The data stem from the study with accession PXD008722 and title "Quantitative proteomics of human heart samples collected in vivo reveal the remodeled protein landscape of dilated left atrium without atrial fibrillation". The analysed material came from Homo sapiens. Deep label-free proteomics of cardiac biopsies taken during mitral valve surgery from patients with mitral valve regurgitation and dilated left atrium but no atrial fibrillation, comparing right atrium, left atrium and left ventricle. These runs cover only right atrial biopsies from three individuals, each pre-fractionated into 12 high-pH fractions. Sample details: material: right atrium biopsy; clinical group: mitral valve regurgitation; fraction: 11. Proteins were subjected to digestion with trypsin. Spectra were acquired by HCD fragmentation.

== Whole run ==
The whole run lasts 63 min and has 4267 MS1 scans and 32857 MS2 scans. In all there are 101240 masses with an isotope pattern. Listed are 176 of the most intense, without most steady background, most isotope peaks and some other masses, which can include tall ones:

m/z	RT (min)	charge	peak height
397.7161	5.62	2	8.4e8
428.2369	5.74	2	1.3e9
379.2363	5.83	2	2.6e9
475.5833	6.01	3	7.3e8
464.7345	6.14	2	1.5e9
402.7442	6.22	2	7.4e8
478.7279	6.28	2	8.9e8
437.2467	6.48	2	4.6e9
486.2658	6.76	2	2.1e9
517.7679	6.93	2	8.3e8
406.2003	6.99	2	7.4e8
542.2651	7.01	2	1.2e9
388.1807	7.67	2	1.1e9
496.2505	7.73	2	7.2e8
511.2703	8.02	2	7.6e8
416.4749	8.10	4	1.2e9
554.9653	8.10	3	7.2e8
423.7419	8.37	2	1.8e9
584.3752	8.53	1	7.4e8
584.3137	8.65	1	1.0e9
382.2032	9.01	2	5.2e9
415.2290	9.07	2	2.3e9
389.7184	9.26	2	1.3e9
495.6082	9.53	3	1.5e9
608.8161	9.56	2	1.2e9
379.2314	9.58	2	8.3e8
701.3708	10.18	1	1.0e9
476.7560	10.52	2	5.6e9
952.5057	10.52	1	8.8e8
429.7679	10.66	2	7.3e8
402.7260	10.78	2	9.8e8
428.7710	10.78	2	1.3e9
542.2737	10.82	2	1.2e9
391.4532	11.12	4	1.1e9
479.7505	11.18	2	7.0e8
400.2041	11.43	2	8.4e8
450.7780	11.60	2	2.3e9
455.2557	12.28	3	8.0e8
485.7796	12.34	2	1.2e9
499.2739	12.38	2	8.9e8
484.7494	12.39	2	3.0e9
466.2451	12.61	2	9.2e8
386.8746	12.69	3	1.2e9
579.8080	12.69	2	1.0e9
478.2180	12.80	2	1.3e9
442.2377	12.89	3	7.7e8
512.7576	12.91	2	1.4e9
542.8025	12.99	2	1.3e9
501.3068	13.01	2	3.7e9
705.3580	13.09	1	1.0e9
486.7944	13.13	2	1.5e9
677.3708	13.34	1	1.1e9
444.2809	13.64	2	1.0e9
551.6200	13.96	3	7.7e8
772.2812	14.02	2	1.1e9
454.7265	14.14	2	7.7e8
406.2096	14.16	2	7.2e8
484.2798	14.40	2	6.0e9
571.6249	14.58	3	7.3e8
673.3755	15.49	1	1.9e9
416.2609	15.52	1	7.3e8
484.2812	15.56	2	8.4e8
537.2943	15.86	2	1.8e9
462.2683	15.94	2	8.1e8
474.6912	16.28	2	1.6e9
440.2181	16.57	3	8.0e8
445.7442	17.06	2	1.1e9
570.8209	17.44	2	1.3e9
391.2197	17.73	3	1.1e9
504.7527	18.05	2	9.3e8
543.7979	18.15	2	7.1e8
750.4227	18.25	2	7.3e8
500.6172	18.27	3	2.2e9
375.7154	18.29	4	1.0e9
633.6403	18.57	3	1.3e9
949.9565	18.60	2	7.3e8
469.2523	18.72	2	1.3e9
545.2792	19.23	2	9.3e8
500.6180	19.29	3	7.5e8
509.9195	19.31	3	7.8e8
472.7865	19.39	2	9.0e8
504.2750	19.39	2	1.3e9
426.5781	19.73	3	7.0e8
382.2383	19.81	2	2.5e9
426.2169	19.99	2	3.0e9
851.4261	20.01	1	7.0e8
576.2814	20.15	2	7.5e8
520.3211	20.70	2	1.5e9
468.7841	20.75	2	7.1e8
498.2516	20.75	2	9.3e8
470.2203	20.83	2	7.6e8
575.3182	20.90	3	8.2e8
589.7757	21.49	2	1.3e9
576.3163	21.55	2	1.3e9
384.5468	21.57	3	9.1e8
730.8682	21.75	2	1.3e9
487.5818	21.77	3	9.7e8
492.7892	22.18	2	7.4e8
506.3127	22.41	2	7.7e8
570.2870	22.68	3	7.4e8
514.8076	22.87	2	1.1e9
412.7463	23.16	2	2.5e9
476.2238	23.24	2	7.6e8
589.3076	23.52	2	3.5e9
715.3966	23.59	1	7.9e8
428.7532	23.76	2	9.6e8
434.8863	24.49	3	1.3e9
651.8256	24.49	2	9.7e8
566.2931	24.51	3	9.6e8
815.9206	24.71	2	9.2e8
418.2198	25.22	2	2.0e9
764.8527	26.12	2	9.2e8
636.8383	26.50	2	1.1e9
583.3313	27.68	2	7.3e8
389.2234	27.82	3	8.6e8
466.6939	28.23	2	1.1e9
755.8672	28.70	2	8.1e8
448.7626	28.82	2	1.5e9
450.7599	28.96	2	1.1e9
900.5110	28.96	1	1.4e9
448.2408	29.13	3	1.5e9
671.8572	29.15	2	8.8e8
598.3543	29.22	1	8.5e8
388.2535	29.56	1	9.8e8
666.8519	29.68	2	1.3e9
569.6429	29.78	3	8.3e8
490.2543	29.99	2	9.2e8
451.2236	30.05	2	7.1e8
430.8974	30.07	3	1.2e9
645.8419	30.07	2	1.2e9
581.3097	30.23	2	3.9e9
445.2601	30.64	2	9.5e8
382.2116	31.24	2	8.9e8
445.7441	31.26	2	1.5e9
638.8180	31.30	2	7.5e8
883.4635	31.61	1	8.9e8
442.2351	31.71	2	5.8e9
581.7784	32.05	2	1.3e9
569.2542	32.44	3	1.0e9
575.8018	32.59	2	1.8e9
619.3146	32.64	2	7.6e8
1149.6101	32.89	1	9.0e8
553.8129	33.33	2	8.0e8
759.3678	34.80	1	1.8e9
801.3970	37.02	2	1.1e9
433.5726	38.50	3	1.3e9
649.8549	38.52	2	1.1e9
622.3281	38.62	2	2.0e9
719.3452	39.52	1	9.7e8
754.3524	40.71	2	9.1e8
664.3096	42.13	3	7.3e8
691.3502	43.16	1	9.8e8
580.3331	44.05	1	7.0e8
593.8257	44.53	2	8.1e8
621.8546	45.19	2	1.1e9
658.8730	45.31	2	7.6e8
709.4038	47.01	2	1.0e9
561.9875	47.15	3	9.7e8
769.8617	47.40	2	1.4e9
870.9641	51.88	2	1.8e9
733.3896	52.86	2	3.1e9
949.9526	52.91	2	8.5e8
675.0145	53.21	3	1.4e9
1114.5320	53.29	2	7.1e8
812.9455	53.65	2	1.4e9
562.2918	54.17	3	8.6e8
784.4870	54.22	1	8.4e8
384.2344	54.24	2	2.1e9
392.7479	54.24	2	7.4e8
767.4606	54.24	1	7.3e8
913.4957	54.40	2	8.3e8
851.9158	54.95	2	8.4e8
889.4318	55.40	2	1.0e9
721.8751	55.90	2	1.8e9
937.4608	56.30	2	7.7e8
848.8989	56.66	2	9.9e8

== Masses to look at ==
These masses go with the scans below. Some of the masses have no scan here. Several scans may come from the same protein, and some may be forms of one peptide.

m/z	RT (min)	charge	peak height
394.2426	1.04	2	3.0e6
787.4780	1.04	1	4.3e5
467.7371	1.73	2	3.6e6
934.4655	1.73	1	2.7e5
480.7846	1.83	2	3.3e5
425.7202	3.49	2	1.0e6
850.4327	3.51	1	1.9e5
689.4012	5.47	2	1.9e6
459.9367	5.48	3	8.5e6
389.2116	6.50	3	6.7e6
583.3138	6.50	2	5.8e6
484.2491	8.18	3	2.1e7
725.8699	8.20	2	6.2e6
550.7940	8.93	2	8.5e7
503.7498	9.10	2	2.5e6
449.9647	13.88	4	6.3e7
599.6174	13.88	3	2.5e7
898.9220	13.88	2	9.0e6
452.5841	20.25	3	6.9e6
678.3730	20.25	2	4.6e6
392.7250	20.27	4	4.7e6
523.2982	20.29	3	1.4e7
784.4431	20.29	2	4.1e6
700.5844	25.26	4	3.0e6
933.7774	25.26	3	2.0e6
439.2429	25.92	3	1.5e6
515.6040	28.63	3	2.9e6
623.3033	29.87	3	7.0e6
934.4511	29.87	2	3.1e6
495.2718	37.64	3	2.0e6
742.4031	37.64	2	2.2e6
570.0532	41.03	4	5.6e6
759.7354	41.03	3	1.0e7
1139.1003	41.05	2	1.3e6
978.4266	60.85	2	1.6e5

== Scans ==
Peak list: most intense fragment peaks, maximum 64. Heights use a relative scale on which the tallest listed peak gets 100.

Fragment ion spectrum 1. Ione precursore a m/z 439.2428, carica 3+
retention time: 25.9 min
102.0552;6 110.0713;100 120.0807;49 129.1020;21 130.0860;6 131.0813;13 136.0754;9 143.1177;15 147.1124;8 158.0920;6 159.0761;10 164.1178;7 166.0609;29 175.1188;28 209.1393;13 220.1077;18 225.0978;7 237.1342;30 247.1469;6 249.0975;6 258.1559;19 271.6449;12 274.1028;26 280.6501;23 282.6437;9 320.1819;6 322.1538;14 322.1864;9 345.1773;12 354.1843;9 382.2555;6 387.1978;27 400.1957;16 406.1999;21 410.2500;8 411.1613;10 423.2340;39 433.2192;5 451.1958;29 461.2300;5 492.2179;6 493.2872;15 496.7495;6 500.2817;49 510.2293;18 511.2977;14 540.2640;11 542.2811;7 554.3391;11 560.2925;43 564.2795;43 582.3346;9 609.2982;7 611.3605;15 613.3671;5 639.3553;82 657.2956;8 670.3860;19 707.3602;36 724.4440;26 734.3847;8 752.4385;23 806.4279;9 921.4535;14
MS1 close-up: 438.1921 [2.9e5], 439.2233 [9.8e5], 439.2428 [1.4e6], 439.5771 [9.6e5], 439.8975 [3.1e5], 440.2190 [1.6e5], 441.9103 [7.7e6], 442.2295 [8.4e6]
Candidate: RPGVTAGILEM(ox)R, probability 0.99
Annotated peaks:
mz,ion
639.3553,b7
500.2817,y4-CH4SO
564.2795,y4
237.1342,b2-NH3
451.1958,y3
175.1188,y1
387.1978,y3-CH4SO
724.4440,a8
752.4385,b8
670.3860,y6-CH4SO
258.1559,y2-CH4SO
611.3605,a7
493.2872,b5-H2O
511.2977,b5
322.1538,y2
554.3391,a6
282.6437,y4++
582.3346,b6
734.3847,y6
410.2500,b4
247.1469,b5-H2O++
158.0920,y1-NH3
382.2555,a4
102.0552,imm(E)
320.1819,b7++
613.3671,y5-CH4SO
Further peaks fit a co-eluting peptide: VHSADVFHTFR [z=3] - y2 322.1864, y3 423.2340, b5 510.2293, y4 560.2925, b6 609.2982, y5 707.3602, y6 806.4279, y7 921.4535

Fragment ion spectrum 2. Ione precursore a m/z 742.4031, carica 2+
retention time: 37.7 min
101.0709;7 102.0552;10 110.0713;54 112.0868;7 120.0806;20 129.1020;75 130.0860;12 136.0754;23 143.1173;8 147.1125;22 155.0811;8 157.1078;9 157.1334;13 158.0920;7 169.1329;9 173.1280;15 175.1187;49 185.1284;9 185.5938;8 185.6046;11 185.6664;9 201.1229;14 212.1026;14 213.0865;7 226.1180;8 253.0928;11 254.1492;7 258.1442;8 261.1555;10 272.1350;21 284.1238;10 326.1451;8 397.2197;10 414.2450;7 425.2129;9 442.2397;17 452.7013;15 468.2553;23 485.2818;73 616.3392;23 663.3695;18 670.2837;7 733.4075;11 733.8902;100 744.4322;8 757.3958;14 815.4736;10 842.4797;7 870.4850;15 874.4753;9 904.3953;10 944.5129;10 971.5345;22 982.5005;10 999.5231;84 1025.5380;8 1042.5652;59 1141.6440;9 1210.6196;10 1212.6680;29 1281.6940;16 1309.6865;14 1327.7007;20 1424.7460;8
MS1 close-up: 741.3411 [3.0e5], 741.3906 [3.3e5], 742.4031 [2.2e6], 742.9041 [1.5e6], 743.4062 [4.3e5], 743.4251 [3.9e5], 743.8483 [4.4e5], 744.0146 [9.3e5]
Candidate: RDAVPAFIEPNVR, probability 0.99
Annotated peaks:
mz,ion
733.8902,precursor-NH3++
999.5231,b9
485.2818,y4
1042.5652,y9
175.1187,y1
1212.6680,y11
468.2553,y4-NH3
971.5345,a9
272.1350,b2
120.0806,imm(F)
1327.7007,y12
442.2397,b4
1281.6940,a12
870.4850,b8
757.3958,b7
1309.6865,b12
212.1026,int. PN
102.0552,imm(E)
982.5005,b9-NH3
1210.6196,b11
1141.6440,y10
425.2129,b4-NH3
157.1078,y1-H2O
874.4753,y7
1025.5380,y9-NH3
326.1451,b3-NH3
414.2450,a4
158.0920,y1-NH3
112.0868,imm(R-NH3)

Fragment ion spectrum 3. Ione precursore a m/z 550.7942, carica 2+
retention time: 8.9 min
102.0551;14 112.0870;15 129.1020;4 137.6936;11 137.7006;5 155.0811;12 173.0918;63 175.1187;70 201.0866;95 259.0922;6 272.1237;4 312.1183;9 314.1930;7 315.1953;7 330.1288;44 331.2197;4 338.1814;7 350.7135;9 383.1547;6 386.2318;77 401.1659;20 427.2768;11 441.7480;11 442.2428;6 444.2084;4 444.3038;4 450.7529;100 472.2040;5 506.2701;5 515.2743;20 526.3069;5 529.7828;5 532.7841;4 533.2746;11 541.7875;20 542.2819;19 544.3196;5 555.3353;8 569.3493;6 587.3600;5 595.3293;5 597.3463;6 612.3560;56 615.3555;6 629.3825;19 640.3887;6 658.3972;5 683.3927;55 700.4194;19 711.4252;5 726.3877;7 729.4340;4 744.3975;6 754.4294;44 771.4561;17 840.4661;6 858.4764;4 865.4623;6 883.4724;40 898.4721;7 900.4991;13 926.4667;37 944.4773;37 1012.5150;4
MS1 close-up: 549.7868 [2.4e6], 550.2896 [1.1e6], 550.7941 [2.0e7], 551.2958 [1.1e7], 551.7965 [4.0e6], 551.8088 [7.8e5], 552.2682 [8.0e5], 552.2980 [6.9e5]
Candidate: AEEAAGQLRR, probability 0.99
Annotated peaks:
mz,ion
450.7529,y8++
201.0866,b2
386.2318,y7++
175.1187,y1
173.0918,a2
612.3560,y5-NH3
683.3927,y6-NH3
754.4294,y7-NH3
330.1288,b3
883.4724,y8-NH3
926.4667,b9
401.1659,b4
515.2743,y9++
541.7875,precursor-H2O++
542.2819,precursor-NH3++
700.4194,y6
629.3825,y5
771.4561,y7
112.0870,imm(R-NH3)
102.0551,imm(E)
900.4991,y8
427.2768,y3-NH3
441.7480,y8-H2O++
350.7135,y6++
312.1183,b3-H2O
555.3353,y4-NH3
898.4721,a9
315.1953,y5++
314.1930,y2-NH3
259.0922,int. EE
442.2428,y8-NH3++
383.1547,b4-H2O
506.2701,y9-H2O++
472.2040,b5
444.3038,y3
1012.5150,y9-NH3
272.1237,int. EAA
331.2197,y2
444.2084,a5

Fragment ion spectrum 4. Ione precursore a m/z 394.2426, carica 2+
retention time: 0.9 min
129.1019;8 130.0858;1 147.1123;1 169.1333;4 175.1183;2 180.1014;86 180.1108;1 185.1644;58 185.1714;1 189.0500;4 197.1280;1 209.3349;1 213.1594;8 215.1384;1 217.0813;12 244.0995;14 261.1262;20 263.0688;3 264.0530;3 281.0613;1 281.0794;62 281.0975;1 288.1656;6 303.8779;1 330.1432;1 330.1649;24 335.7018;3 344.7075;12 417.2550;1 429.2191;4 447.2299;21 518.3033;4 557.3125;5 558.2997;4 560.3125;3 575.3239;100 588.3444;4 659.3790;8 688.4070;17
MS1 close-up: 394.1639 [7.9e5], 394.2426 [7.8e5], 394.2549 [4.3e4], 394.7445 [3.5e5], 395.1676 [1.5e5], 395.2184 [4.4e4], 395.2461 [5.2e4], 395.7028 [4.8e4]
Candidate: VIGTNRK, probability 0.98
Annotated peaks:
mz,ion
575.3239,y5
185.1644,a2
688.4070,y6
344.7075,y6++
129.1019,y1-H2O
213.1594,b2
288.1656,y5++
557.3125,y5-H2O
518.3033,y4
429.2191,int. GTNR
558.2997,y5-NH3
335.7018,y6-H2O++
417.2550,y3
147.1123,y1
130.0858,y1-NH3

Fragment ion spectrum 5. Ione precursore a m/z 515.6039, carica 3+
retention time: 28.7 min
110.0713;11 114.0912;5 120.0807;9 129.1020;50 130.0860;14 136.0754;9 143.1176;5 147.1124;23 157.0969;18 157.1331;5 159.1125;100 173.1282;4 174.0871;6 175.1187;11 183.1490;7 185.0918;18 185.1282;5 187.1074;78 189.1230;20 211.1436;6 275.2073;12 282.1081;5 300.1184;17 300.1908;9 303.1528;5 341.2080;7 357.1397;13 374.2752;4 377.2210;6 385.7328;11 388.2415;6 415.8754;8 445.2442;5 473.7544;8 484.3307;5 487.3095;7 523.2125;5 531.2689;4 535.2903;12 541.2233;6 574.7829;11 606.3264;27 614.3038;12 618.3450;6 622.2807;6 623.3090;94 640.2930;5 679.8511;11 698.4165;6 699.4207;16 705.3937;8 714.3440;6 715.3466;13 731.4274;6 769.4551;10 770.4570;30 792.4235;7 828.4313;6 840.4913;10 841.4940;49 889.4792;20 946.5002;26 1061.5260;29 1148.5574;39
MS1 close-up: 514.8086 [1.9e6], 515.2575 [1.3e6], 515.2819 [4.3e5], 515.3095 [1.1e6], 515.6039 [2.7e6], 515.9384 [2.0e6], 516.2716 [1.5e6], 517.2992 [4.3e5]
Candidate: unidentified

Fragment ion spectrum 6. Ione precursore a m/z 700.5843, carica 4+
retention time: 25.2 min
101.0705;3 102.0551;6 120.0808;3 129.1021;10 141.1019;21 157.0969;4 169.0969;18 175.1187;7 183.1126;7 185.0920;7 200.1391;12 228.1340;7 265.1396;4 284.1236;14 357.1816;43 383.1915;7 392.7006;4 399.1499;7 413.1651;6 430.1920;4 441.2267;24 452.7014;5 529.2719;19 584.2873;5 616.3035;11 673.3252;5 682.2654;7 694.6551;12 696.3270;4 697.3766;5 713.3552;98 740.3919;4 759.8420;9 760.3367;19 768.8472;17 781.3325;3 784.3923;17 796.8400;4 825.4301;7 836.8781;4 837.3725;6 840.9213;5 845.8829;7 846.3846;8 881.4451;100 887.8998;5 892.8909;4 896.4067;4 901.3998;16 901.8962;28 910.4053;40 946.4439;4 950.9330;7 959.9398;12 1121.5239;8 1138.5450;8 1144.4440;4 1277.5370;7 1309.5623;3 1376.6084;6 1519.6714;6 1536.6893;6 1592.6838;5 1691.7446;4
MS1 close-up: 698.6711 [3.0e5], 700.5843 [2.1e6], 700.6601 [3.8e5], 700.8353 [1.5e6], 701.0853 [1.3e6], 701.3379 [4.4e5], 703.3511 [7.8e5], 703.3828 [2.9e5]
Candidate: QVSDLGSKGEHPEGDPGEVPAPSPQER, probability 0.90
Annotated peaks:
mz,ion
881.4451,y8
713.3552,y6
357.1816,y6++
910.4053,b18++
901.8962,b18-NH3++
441.2267,y8++
141.1019,int. PA-CO
529.2719,y4
760.3367,b15-NH3++
169.0969,int. PA
768.8472,b15++
784.3923,y7
901.3998,b18-H2O++
284.1236,int. PEG
959.9398,b19++
200.1391,a2
616.3035,y5
759.8420,b15-H2O++
1121.5239,b11-NH3
846.3846,b17++ iso1
1138.5450,b11
950.9330,b19-H2O++
185.0920,int. PS
399.1499,int. PEGD
175.1187,y1
383.1915,int. PGEV
228.1340,b2
845.8829,b17++
102.0551,imm(E)
413.1651,b4-NH3
1536.6893,b15
1519.6714,b15-NH3
837.3725,b17-NH3++
836.8781,b17-H2O++
157.0969,int. PS-CO
265.1396,y4++
696.3270,b21+++
430.1920,b4
392.7006,y7++
101.0705,a1

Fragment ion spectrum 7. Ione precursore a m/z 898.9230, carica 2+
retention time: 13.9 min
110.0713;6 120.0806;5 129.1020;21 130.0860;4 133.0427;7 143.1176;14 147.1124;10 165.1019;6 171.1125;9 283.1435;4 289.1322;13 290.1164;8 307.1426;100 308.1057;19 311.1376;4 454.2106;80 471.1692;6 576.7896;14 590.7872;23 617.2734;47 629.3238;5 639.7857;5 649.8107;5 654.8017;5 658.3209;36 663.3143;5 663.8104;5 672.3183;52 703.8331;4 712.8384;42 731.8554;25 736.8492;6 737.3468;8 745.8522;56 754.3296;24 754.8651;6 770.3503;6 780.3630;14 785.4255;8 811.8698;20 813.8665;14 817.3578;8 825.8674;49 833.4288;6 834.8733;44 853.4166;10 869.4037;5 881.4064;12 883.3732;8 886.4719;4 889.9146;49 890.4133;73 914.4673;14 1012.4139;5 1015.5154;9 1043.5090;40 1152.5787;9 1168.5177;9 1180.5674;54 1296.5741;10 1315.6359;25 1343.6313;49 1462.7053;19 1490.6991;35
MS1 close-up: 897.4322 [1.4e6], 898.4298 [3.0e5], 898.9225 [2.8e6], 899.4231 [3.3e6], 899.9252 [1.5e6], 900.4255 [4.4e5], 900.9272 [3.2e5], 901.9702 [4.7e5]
Candidate: GLSDKQREEHYFC(cam)K, probability 0.99
Annotated peaks:
mz,ion
307.1426,y2
454.2106,y3
890.4133,precursor-NH3++
745.8522,b12++
1180.5674,b10
672.3183,b11++
889.9146,precursor-H2O++
825.8674,b13++
1343.6313,b11
617.2734,y4
712.8384,y10++
1043.5090,b9
1490.6991,b12
1315.6359,a11
754.3296,y5
590.7872,b10++
129.1020,y1-H2O
308.1057,int. FC(cam)
1462.7053,a12
143.1176,a2
813.8665,y12++
914.4673,b8
289.1322,y2-H2O
147.1124,y1
1296.5741,y9
1152.5787,a10
171.1125,b2
1168.5177,y8
1015.5154,a9
785.4255,b7
817.3578,b13-NH3++
883.3732,y6
290.1164,y2-NH3
737.3468,b12-NH3++
133.0427,imm(C(cam))
736.8492,b12-H2O++
770.3503,y11++
110.0713,imm(H)
471.1692,int. YFC(cam)
629.3238,b6
639.7857,y9-H2O++
120.0806,imm(F)
663.8104,b11-NH3++
1012.4139,y7
663.3143,b11-H2O++
703.8331,y10-H2O++
886.4719,a8
311.1376,int. YF
283.1435,int. YF-CO
130.0860,y1-NH3

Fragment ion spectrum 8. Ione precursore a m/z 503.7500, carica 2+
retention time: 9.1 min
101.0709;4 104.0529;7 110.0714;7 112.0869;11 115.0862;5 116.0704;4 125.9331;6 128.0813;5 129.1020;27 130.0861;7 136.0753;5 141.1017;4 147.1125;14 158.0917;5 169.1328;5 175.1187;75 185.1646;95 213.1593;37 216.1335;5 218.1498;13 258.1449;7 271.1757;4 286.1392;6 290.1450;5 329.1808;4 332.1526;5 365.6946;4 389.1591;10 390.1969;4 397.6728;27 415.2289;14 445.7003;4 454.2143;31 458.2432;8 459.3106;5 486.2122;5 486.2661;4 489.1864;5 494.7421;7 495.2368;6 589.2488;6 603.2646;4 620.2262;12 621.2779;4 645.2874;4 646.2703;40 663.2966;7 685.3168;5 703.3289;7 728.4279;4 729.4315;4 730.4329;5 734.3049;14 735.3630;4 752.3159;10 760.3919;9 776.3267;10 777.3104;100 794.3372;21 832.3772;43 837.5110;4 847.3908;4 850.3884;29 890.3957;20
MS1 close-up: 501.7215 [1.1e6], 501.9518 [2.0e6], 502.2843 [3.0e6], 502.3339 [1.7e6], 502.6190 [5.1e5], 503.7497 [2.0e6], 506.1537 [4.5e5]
Candidate: VIMGC(cam)RDR, probability 0.95
Annotated peaks:
mz,ion
777.3104,y6-NH3
185.1646,a2
175.1187,y1
832.3772,b7
646.2703,y5-NH3
213.1593,b2
454.2143,y7++
397.6728,y6++
794.3372,y6
890.3957,y7-NH3
112.0869,imm(R-NH3)
776.3267,y6-H2O
389.1591,y6-NH3++
104.0529,imm(M)
663.2966,y5
494.7421,precursor-H2O++
495.2368,precursor-NH3++
589.2488,y4-NH3
489.1864,int. GC(cam)RD
290.1450,y2
332.1526,y5++
158.0917,y1-NH3
645.2874,y5-H2O
445.7003,y7-NH3++

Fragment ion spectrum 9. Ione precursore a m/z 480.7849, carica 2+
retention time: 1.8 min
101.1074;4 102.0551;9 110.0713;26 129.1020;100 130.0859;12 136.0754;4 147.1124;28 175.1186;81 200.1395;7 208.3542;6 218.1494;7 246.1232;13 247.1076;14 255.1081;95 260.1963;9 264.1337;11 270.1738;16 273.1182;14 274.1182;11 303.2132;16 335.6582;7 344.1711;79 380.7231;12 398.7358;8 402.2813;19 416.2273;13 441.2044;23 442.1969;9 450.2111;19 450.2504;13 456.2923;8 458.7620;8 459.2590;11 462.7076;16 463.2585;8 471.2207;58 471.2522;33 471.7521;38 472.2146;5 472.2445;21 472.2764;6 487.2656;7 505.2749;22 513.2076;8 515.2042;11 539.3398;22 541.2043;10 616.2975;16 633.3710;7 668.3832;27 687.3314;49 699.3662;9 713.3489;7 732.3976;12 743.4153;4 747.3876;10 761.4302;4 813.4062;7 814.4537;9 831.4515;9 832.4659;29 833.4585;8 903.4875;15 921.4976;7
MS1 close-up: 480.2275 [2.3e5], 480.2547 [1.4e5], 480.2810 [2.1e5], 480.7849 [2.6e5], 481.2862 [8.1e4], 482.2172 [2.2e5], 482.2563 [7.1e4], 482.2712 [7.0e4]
Candidate: KAQKPW(kyn)AK, probability 0.40; else other, probability 0.60
Annotated peaks:
mz,ion
129.1020,y1-H2O
832.4659,y7
147.1124,y1
505.2749,y4
130.0859,y1-NH3
814.4537,b7
456.2923,b4
218.1494,y2
633.3710,y5
487.2656,y4-H2O
200.1395,b2
761.4302,y6
101.1074,a1
743.4153,b6

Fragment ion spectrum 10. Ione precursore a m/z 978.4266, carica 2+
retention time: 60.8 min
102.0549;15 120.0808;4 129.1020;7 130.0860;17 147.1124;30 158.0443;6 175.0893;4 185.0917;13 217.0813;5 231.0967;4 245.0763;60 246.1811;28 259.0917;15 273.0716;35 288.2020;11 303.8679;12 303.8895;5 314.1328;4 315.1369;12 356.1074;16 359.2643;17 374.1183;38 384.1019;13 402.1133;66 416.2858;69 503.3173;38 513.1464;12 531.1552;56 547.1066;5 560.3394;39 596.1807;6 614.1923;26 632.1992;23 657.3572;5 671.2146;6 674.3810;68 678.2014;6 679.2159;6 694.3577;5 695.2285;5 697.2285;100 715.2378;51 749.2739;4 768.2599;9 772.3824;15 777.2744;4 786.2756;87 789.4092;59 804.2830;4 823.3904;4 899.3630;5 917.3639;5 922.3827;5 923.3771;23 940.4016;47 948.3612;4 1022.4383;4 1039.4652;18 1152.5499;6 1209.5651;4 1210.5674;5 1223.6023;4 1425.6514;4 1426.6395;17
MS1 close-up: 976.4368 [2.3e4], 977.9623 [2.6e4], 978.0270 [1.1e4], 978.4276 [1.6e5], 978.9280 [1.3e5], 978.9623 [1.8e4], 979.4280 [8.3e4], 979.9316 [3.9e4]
Candidate: unknown

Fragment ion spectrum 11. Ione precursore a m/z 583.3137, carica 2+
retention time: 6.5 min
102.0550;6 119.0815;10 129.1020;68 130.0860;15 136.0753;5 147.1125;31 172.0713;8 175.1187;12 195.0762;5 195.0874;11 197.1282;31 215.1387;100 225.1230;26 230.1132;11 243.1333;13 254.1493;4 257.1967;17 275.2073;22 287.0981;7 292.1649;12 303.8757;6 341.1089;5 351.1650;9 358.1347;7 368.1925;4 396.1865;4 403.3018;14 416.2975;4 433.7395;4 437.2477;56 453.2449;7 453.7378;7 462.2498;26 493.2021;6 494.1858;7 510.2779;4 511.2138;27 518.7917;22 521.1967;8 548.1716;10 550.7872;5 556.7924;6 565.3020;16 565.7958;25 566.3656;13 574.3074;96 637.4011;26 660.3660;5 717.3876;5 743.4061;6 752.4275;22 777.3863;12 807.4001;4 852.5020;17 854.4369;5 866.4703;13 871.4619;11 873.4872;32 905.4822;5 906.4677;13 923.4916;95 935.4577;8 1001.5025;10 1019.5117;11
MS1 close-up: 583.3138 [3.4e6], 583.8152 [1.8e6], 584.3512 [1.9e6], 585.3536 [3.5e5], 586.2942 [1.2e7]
Candidate: ELGNDAYKKK, probability 0.99
Annotated peaks:
mz,ion
215.1387,a2
574.3074,precursor-H2O++
923.4916,y8
129.1020,y1-H2O
147.1125,y1
511.2138,b5-H2O
637.4011,y5
462.2498,y8++
225.1230,b2-H2O
518.7917,y9++
275.2073,y2
752.4275,y6
257.1967,y2-H2O
130.0860,y1-NH3
403.3018,y3
566.3656,y4
906.4677,y8-NH3
866.4703,y7
243.1333,b2
292.1649,int. YK
1019.5117,b9
1001.5025,b9-H2O
172.0713,int. GN
287.0981,int. GND
358.1347,int. GNDA
453.2449,y8-H2O++
453.7378,y8-NH3++
102.0550,a1
905.4822,y8-H2O
136.0753,imm(Y)
396.1865,b4-H2O
433.7395,y7++
510.2779,y9-NH3++

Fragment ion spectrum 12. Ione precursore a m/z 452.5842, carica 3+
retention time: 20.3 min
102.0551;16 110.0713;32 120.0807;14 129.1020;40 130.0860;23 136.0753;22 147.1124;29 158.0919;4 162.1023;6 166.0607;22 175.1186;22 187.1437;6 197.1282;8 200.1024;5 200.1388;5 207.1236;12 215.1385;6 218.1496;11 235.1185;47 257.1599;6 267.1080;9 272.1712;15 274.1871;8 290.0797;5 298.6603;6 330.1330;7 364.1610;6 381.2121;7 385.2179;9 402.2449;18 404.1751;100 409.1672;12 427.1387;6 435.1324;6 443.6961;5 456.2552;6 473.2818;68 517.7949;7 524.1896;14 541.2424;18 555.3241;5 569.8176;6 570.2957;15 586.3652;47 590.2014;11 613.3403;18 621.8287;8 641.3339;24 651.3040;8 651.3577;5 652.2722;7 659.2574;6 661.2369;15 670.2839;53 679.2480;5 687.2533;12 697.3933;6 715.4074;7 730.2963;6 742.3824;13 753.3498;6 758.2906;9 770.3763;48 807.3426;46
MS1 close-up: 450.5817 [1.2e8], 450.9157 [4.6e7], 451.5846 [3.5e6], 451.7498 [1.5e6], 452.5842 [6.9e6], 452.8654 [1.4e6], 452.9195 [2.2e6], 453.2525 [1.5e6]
Candidate: LDRANAEIAQVR, probability 0.99
Annotated peaks:
mz,ion
473.2818,y4
770.3763,b7
586.3652,y5
641.3339,b6
175.1186,y1
402.2449,y3
613.3403,a6
102.0551,imm(E)
570.2957,b5
742.3824,a7
385.2179,b3
621.8287,y11++
274.1871,y2
715.4074,y6
456.2552,b4
697.3933,y6-H2O
257.1599,y2-NH3
753.3498,b7-NH3
158.0919,y1-NH3

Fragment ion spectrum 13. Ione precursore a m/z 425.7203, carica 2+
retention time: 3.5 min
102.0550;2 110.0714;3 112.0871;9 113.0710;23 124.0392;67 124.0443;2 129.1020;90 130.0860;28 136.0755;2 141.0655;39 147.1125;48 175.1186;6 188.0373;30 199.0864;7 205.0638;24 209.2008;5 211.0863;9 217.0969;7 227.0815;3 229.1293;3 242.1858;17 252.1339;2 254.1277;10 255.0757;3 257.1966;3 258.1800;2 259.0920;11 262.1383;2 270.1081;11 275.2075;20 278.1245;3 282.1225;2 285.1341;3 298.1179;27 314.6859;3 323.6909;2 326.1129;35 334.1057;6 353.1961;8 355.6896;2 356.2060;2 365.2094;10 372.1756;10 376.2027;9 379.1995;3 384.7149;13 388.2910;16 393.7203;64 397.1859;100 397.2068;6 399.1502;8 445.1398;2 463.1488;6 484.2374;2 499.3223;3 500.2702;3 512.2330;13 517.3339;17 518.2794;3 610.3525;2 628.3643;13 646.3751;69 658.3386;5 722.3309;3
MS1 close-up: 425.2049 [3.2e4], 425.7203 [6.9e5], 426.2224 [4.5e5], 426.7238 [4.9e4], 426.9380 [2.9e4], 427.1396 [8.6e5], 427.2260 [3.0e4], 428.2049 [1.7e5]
Candidate: GM(ox)EELKK, probability 0.99
Annotated peaks:
mz,ion
129.1020,y1-H2O
646.3751,y5
393.7203,precursor-CH4SO++
147.1125,y1
141.0655,b2-CH4SO
130.0860,y1-NH3
205.0638,b2
275.2075,y2
517.3339,y4
388.2910,y3
628.3643,y5-H2O
512.2330,b5-CH4SO
270.1081,b3-CH4SO
365.2094,y6-CH4SO++
372.1756,int. EEL
399.1502,b4-CH4SO
334.1057,b3
463.1488,b4
397.2068,y6++
314.6859,y5-H2O++
499.3223,y4-H2O
257.1966,y2-H2O
500.2702,int. EELK
258.1800,y2-NH3
323.6909,y5++
102.0550,imm(E)
445.1398,b4-H2O

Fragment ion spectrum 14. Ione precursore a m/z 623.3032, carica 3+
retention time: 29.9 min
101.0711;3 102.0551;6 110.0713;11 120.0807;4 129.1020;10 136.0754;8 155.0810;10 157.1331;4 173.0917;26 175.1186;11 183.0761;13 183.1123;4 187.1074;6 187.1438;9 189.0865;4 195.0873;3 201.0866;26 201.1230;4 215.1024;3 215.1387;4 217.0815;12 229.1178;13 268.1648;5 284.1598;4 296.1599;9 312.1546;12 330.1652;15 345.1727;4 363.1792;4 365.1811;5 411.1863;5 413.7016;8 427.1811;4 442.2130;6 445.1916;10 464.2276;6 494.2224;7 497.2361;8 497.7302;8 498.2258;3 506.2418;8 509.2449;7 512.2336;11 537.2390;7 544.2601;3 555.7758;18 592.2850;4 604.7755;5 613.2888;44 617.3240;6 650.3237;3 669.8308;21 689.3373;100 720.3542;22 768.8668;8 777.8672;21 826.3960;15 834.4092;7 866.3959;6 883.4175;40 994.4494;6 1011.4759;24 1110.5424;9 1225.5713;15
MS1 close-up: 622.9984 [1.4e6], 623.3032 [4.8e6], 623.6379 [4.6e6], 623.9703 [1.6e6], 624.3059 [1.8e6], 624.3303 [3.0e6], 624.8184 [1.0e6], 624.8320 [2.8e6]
Candidate: EALDTIDVQGHPQTGMR, probability 0.99
Annotated peaks:
mz,ion
689.3373,y6
613.2888,y11++
883.4175,y8
201.0866,b2
173.0917,a2
1011.4759,y9
720.3542,y13++
669.8308,y12++
777.8672,y14++
555.7758,y10++
330.1652,int. LDT
826.3960,y7
1225.5713,y11
183.0761,b2-H2O
229.1178,int. LD
312.1546,int. LDT-H2O
217.0815,int. DT
512.2336,b5-H2O
175.1186,y1
110.0713,imm(H)
445.1916,int. DTID
1110.5424,y10
187.1438,int. TI-CO
296.1599,b3-H2O
768.8668,y14-H2O++
497.7302,y9-NH3++
413.7016,y7++
506.2418,y9++
497.2361,y9-H2O++
834.4092,y15++
464.2276,y4
994.4494,y9-NH3
442.2130,y8++
866.3959,y8-NH3
187.1074,int. DV-CO
102.0551,a1
411.1863,b4-H2O
604.7755,y11-NH3++
363.1792,y3
592.2850,y5
201.1230,int. LD-CO
345.1727,y6++
215.1387,int. TI
189.0865,int. DT-CO
215.1024,int. DV
195.0873,int. GH
101.0711,imm(Q)

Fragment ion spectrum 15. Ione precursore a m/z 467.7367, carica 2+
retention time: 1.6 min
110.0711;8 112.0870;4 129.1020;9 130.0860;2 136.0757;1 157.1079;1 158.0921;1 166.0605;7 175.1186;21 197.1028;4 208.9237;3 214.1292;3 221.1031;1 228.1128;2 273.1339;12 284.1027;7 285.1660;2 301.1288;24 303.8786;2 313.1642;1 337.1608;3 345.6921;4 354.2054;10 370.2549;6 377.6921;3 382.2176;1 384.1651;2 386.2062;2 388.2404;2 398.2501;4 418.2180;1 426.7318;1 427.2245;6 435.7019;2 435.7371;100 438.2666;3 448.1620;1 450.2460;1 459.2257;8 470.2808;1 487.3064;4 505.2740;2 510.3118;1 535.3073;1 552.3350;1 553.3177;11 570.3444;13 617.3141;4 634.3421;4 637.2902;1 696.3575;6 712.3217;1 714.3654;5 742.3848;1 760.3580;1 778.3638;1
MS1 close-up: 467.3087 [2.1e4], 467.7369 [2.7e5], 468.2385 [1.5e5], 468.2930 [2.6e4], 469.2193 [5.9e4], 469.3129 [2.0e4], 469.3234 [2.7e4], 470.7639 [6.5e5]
Candidate: YHM(ox)VGRR, probability 0.99
Annotated peaks:
mz,ion
435.7371,precursor-CH4SO++
301.1288,b2
175.1186,y1
570.3444,y5-CH4SO
273.1339,a2
354.2054,y6-CH4SO++
459.2257,precursor-NH3++
110.0711,imm(H)
696.3575,b6-CH4SO
617.3141,y5-NH3
487.3064,y4
112.0870,imm(R-NH3)
634.3421,y5
377.6921,y6-NH3++
384.1651,b3-CH4SO
386.2062,y6++
388.2404,y3
470.2808,y4-NH3
760.3580,b6
157.1079,y1-H2O
448.1620,b3
158.0921,y1-NH3
136.0757,imm(Y)

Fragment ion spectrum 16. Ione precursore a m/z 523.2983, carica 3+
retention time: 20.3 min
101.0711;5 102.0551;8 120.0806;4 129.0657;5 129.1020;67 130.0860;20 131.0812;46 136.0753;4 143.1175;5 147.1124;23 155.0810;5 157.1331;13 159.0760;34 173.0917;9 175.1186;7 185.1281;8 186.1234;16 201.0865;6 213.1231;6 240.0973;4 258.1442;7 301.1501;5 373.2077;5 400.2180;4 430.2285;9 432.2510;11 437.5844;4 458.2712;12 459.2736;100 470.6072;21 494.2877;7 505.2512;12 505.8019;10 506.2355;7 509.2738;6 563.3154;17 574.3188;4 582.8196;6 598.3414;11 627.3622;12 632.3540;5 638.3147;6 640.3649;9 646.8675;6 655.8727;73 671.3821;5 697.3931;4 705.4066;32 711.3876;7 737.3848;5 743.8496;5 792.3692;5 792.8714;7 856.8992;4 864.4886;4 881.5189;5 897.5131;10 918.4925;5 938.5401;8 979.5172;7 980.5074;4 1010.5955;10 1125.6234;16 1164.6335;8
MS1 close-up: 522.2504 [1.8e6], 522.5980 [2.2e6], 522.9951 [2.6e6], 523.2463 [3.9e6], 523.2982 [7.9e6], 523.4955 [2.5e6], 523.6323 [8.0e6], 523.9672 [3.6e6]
Candidate: SAVGKDLTRPLGPEK, probability 0.99
Annotated peaks:
mz,ion
655.8727,y12++
129.1020,y1-H2O
131.0812,a2
159.0760,b2
705.4066,y13++
147.1124,y1
470.6072,y13+++
130.0860,y1-NH3
563.3154,y10++
1125.6234,y10
186.1234,int. GK
627.3622,y11++
598.3414,b12++
1010.5955,y9
897.5131,y8
505.8019,y9++
430.2285,y4
640.3649,y6
102.0551,imm(E)
494.2877,y14+++
258.1442,b3
711.3876,b14++
646.8675,b13++
301.1501,int. GKD
373.2077,y3
155.0810,int. GP
437.5844,y12+++
400.2180,int. VGKD

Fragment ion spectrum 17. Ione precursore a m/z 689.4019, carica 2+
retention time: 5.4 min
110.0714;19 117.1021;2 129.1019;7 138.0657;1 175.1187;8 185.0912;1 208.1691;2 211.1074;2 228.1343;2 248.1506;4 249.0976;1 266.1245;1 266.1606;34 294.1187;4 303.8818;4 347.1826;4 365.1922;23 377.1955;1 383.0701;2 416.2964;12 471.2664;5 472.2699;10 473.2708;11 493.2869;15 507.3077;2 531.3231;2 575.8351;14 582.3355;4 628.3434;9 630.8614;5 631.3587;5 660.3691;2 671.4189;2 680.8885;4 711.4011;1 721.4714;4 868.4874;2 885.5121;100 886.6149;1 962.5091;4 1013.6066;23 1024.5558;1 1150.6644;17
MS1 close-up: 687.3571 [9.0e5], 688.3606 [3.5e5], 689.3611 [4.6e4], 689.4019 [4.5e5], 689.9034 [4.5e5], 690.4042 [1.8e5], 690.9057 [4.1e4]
Candidate: VQHKPKEDKLR, probability 0.99
Annotated peaks:
mz,ion
885.5121,y7
266.1606,int. HK
365.1922,b3
1013.6066,y8
110.0714,imm(H)
1150.6644,y9
493.2869,b4
575.8351,y9++
416.2964,y3
175.1187,y1
631.3587,y10-NH3++
630.8614,y10-H2O++
347.1826,b3-H2O
962.5091,b8
680.8885,precursor-NH3++
507.3077,y8++
228.1343,b2
531.3231,y4
211.1074,b2-NH3
660.3691,y5
868.4874,y7-NH3
266.1245,int. QH
711.4011,int. PKEDKL

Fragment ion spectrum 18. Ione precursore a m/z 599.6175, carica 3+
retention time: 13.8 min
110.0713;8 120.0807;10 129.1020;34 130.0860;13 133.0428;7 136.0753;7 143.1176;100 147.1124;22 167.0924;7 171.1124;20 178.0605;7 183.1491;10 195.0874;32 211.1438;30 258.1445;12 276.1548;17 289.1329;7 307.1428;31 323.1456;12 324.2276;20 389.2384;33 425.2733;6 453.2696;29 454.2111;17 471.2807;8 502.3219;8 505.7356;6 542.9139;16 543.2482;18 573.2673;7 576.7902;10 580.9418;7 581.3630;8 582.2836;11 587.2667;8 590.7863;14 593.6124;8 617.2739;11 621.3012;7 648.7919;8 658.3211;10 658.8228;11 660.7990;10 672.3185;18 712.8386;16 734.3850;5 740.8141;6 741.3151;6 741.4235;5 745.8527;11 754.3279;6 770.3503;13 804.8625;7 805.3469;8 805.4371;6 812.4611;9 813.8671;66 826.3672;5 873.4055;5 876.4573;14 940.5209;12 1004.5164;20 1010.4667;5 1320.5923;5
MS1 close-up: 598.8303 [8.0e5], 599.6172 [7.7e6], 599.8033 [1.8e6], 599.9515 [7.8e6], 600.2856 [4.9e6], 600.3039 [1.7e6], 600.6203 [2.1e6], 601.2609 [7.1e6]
The same neutral mass as scan 7, in a different charge state and at about the same time. Recurring here: that scan's y1, y2, y3, y4, y5, y10++, y11++ and y12++.
Candidate: GLSDKQREEHYFC(cam)K, probability 0.99
Annotated peaks:
mz,ion
143.1176,a2
813.8671,y12++
129.1020,y1-H2O
307.1428,y2
147.1124,y1
171.1124,b2
672.3185,b11++
543.2482,int. QREE
454.2111,y3
542.9139,y12+++
712.8386,y10++
590.7863,b10++
130.0860,y1-NH3
770.3503,y11++
258.1445,b3
617.2739,y4
745.8527,b12++
120.0807,imm(F)
110.0713,imm(H)
648.7919,y9++
593.6124,precursor-H2O+++
805.3469,y12-NH3++
133.0428,imm(C(cam))
136.0753,imm(Y)
289.1329,y2-H2O
804.8625,y12-H2O++
754.3279,y5

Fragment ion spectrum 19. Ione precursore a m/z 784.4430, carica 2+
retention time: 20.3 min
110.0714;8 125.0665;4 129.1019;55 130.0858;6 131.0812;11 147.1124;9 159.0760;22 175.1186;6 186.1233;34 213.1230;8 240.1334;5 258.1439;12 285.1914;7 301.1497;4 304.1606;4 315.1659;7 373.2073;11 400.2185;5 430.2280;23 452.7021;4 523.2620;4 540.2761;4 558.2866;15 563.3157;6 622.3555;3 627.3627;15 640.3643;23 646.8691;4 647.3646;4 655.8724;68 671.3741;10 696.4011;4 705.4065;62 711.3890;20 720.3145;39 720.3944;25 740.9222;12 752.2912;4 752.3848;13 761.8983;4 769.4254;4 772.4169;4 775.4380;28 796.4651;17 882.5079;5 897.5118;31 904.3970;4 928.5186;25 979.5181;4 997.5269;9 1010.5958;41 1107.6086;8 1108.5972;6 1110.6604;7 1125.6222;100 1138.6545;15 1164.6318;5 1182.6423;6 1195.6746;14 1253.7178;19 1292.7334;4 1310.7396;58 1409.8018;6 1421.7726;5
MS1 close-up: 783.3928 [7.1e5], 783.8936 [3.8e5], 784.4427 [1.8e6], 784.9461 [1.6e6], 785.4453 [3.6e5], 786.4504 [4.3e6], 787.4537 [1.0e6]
Same neutral mass as scan 16, at another charge and at about the same time. The peaks in common include that scan's y6, y8, y9, y10, y10++, y11++, y12++ and y13++.
Candidate: SAVGKDLTRPLGPEK, probability 0.99
Annotated peaks:
mz,ion
1125.6222,y10
655.8724,y12++
705.4065,y13++
1310.7396,y12
129.1019,y1-H2O
1010.5958,y9
186.1233,int. GK
897.5118,y8
775.4380,precursor-H2O++
928.5186,b9
640.3643,y6
430.2280,y4
159.0760,b2
711.3890,b14++
1253.7178,y11
796.4651,y7
627.3627,y11++
558.2866,b6
1138.6545,b11
1195.6746,b12
740.9222,y14++
258.1439,b3
131.0812,a2
373.2073,y3
671.3741,b7
147.1124,y1
1107.6086,y10-H2O
315.1659,b4
285.1914,int. VGK
1110.6604,a11
1409.8018,y13
1108.5972,y10-NH3
130.0858,y1-NH3
563.3157,y10++
400.2185,int. VGKD
240.1334,b3-H2O
1421.7726,b14
696.4011,y13-H2O++
1292.7334,b13
540.2761,b6-H2O
647.3646,y12-NH3++
772.4169,b8
646.8691,b13++
301.1497,int. GKD
622.3555,y6-H2O

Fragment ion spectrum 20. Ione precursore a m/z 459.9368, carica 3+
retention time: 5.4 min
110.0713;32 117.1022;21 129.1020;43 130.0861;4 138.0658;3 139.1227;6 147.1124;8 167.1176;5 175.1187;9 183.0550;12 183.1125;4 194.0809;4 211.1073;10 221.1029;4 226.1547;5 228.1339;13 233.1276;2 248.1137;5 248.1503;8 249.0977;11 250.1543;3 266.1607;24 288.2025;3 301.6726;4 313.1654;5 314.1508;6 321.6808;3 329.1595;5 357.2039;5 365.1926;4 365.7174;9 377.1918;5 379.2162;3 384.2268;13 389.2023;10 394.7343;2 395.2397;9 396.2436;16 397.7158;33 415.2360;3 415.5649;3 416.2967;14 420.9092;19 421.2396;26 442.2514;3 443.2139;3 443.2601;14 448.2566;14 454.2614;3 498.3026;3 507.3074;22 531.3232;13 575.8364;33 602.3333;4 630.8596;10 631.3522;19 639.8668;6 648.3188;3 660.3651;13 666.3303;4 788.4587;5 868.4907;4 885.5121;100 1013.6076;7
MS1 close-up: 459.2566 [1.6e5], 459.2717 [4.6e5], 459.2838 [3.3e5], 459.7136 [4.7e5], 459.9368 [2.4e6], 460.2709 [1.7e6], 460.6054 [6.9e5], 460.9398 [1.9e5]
Same neutral mass as scan 17, in a different charge state and at about the same time. Recurring here: that scan's y1, y3, y4, y5, y7, y8, y8++ and y9++.
Candidate: VQHKPKEDKLR, probability 0.99
Annotated peaks:
mz,ion
885.5121,y7
575.8364,y9++
110.0713,imm(H)
266.1607,int. HK
507.3074,y8++
631.3522,y10-NH3++
443.2601,y7++
416.2967,y3
384.2268,y9+++
660.3651,y5
228.1339,b2
531.3232,y4
630.8596,y10-H2O++
211.1073,b2-NH3
175.1187,y1
1013.6076,y8
639.8668,y10++
226.1547,int. KP
788.4587,y6
868.4907,y7-NH3
365.1926,b3
415.2360,b7-H2O++
454.2614,precursor-NH3+++
288.2025,y2
498.3026,y8-H2O++
321.6808,y5-H2O++
394.7343,y6++

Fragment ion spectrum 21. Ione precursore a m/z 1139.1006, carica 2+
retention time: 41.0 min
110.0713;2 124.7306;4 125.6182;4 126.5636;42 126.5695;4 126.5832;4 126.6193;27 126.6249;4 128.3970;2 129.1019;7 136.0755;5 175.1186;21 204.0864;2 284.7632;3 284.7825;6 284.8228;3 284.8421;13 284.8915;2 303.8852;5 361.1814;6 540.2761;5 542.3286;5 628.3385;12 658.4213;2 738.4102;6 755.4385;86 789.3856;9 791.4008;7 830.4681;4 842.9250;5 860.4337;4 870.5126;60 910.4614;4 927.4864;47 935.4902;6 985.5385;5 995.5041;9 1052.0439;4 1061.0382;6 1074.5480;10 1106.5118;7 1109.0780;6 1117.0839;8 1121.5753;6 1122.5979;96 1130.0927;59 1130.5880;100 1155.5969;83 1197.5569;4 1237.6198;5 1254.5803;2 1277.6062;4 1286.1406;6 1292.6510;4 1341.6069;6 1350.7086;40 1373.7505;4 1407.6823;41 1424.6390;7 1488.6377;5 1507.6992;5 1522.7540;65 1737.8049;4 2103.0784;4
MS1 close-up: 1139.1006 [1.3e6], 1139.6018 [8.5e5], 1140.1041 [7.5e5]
Candidate: RIVITGDGDIDHDQALAQAIR, probability 0.99
Annotated peaks:
mz,ion
1130.5880,precursor-NH3++
1122.5979,y10
755.4385,b7
1155.5969,b11
1522.7540,y14
870.5126,y8
1130.0927,precursor-H2O++
927.4864,b9
1407.6823,b13
1350.7086,y12
175.1186,y1
995.5041,b19++
738.4102,b7-NH3
1061.0382,y20++
985.5385,y9
1237.6198,y11
860.4337,b16++
2103.0784,b20
1052.0439,b20++
910.4614,b9-NH3
1292.6510,b12
110.0713,imm(H)

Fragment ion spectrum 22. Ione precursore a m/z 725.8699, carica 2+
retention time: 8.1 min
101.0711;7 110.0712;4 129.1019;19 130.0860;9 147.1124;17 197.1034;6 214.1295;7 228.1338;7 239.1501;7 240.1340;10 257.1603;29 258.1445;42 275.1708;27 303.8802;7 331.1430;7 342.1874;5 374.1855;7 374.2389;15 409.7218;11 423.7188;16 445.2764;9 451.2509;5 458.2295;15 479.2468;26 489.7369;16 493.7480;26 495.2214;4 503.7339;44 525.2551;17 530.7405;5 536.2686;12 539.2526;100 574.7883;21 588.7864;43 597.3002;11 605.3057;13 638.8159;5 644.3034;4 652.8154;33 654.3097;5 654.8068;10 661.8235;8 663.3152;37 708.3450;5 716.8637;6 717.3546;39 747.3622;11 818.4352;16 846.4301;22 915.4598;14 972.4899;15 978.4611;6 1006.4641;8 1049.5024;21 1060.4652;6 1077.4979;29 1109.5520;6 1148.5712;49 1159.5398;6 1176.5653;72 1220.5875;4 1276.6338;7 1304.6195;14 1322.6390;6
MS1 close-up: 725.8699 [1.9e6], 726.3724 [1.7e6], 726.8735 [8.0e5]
Candidate: GRQHGPNVC(cam)AVQK, probability 0.99
Annotated peaks:
mz,ion
539.2526,b10++
1176.5653,b11
1148.5712,a11
503.7339,b9++
588.7864,b11++
258.1445,y2-NH3
717.3546,precursor-NH3++
652.8154,b12++
1077.4979,b10
257.1603,y2-H2O
275.1708,y2
479.2468,b4
846.4301,b8
1049.5024,a10
129.1019,y1-H2O
147.1124,y1
818.4352,a8
423.7188,b8++
374.2389,y3
972.4899,y9
1304.6195,b12
605.3057,y5
536.2686,b5
747.3622,b7
445.2764,y4
130.0860,y1-NH3
1006.4641,b9
214.1295,b2
228.1338,int. VQ
331.1430,int. VC(cam)A
374.1855,b7++
1276.6338,a12
101.0711,imm(Q)
716.8637,precursor-H2O++
197.1034,b2-NH3
1109.5520,y10
1060.4652,b10-NH3
1159.5398,b11-NH3
978.4611,a9
342.1874,b3
530.7405,b10-NH3++
451.2509,a4
644.3034,b12-NH3++
110.0712,imm(H)
495.2214,b9-NH3++
1220.5875,y11-NH3

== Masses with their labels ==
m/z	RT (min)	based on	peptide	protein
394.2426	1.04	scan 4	VIGTNRK	TGFBI
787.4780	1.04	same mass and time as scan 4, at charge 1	VIGTNRK	TGFBI
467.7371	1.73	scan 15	YHM(ox)VGRR	TGFBI
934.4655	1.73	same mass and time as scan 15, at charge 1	YHM(ox)VGRR	TGFBI
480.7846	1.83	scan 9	KAQKPW(kyn)AK (only a guess)	PACSIN2 (or a close relative), if the peptide is right
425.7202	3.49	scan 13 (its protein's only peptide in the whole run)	GM(ox)EELKK	TCERG1 (rests on one peptide)
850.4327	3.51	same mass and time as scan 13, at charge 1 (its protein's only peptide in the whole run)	GM(ox)EELKK	TCERG1 (rests on one peptide)
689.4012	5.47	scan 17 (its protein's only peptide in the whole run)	VQHKPKEDKLR	PLCD1 (rests on one peptide)
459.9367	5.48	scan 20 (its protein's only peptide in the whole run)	VQHKPKEDKLR	PLCD1 (rests on one peptide)
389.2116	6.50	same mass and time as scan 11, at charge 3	ELGNDAYKKK	STIP1
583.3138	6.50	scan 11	ELGNDAYKKK	STIP1
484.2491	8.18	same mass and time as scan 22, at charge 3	GRQHGPNVC(cam)AVQK	TGFBI
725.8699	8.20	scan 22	GRQHGPNVC(cam)AVQK	TGFBI
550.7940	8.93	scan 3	AEEAAGQLRR	RDH14
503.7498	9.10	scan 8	VIMGC(cam)RDR	RDH14
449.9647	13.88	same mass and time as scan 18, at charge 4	GLSDKQREEHYFC(cam)K	MACROD1
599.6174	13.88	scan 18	GLSDKQREEHYFC(cam)K	MACROD1
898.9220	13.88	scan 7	GLSDKQREEHYFC(cam)K	MACROD1
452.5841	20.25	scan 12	LDRANAEIAQVR	TACC2
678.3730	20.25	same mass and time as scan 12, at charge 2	LDRANAEIAQVR	TACC2
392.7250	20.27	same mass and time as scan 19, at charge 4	SAVGKDLTRPLGPEK	TACC2
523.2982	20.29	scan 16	SAVGKDLTRPLGPEK	TACC2
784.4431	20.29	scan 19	SAVGKDLTRPLGPEK	TACC2
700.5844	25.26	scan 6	QVSDLGSKGEHPEGDPGEVPAPSPQER	TACC2
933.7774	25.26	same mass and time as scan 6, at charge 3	QVSDLGSKGEHPEGDPGEVPAPSPQER	TACC2
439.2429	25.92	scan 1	RPGVTAGILEM(ox)R	TACC2
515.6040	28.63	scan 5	unknown	-
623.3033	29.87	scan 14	EALDTIDVQGHPQTGMR	TACC2
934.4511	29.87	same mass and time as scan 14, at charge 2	EALDTIDVQGHPQTGMR	TACC2
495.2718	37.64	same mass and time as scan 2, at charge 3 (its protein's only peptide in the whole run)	RDAVPAFIEPNVR	SFXN4 (rests on one peptide)
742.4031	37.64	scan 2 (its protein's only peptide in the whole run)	RDAVPAFIEPNVR	SFXN4 (rests on one peptide)
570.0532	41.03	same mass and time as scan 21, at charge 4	RIVITGDGDIDHDQALAQAIR	EPB41L2
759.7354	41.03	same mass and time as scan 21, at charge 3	RIVITGDGDIDHDQALAQAIR	EPB41L2
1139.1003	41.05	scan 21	RIVITGDGDIDHDQALAQAIR	EPB41L2
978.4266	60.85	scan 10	unknown	-

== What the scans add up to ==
- Scans 1, 6, 12, 14, 16 and 19: 5 peptides of Transforming acidic coiled-coil-containing protein 2 (TACC2, O95359). These scans cover residues 365-381, 471-497, 1436-1450, 1661-1672 and 2885-2896 of its 2948 residues.
- Scans 3 and 8: 2 peptides of Retinol dehydrogenase 14 (RDH14, Q9HBH5). These scans cover residues 70-77 and 80-89 of its 336 residues.
- Scans 4, 15 and 22: 3 peptides of Transforming growth factor-beta-induced protein ig-h3 (TGFBI, Q15582). These scans cover residues 41-60 and 173-179 of its 683 residues.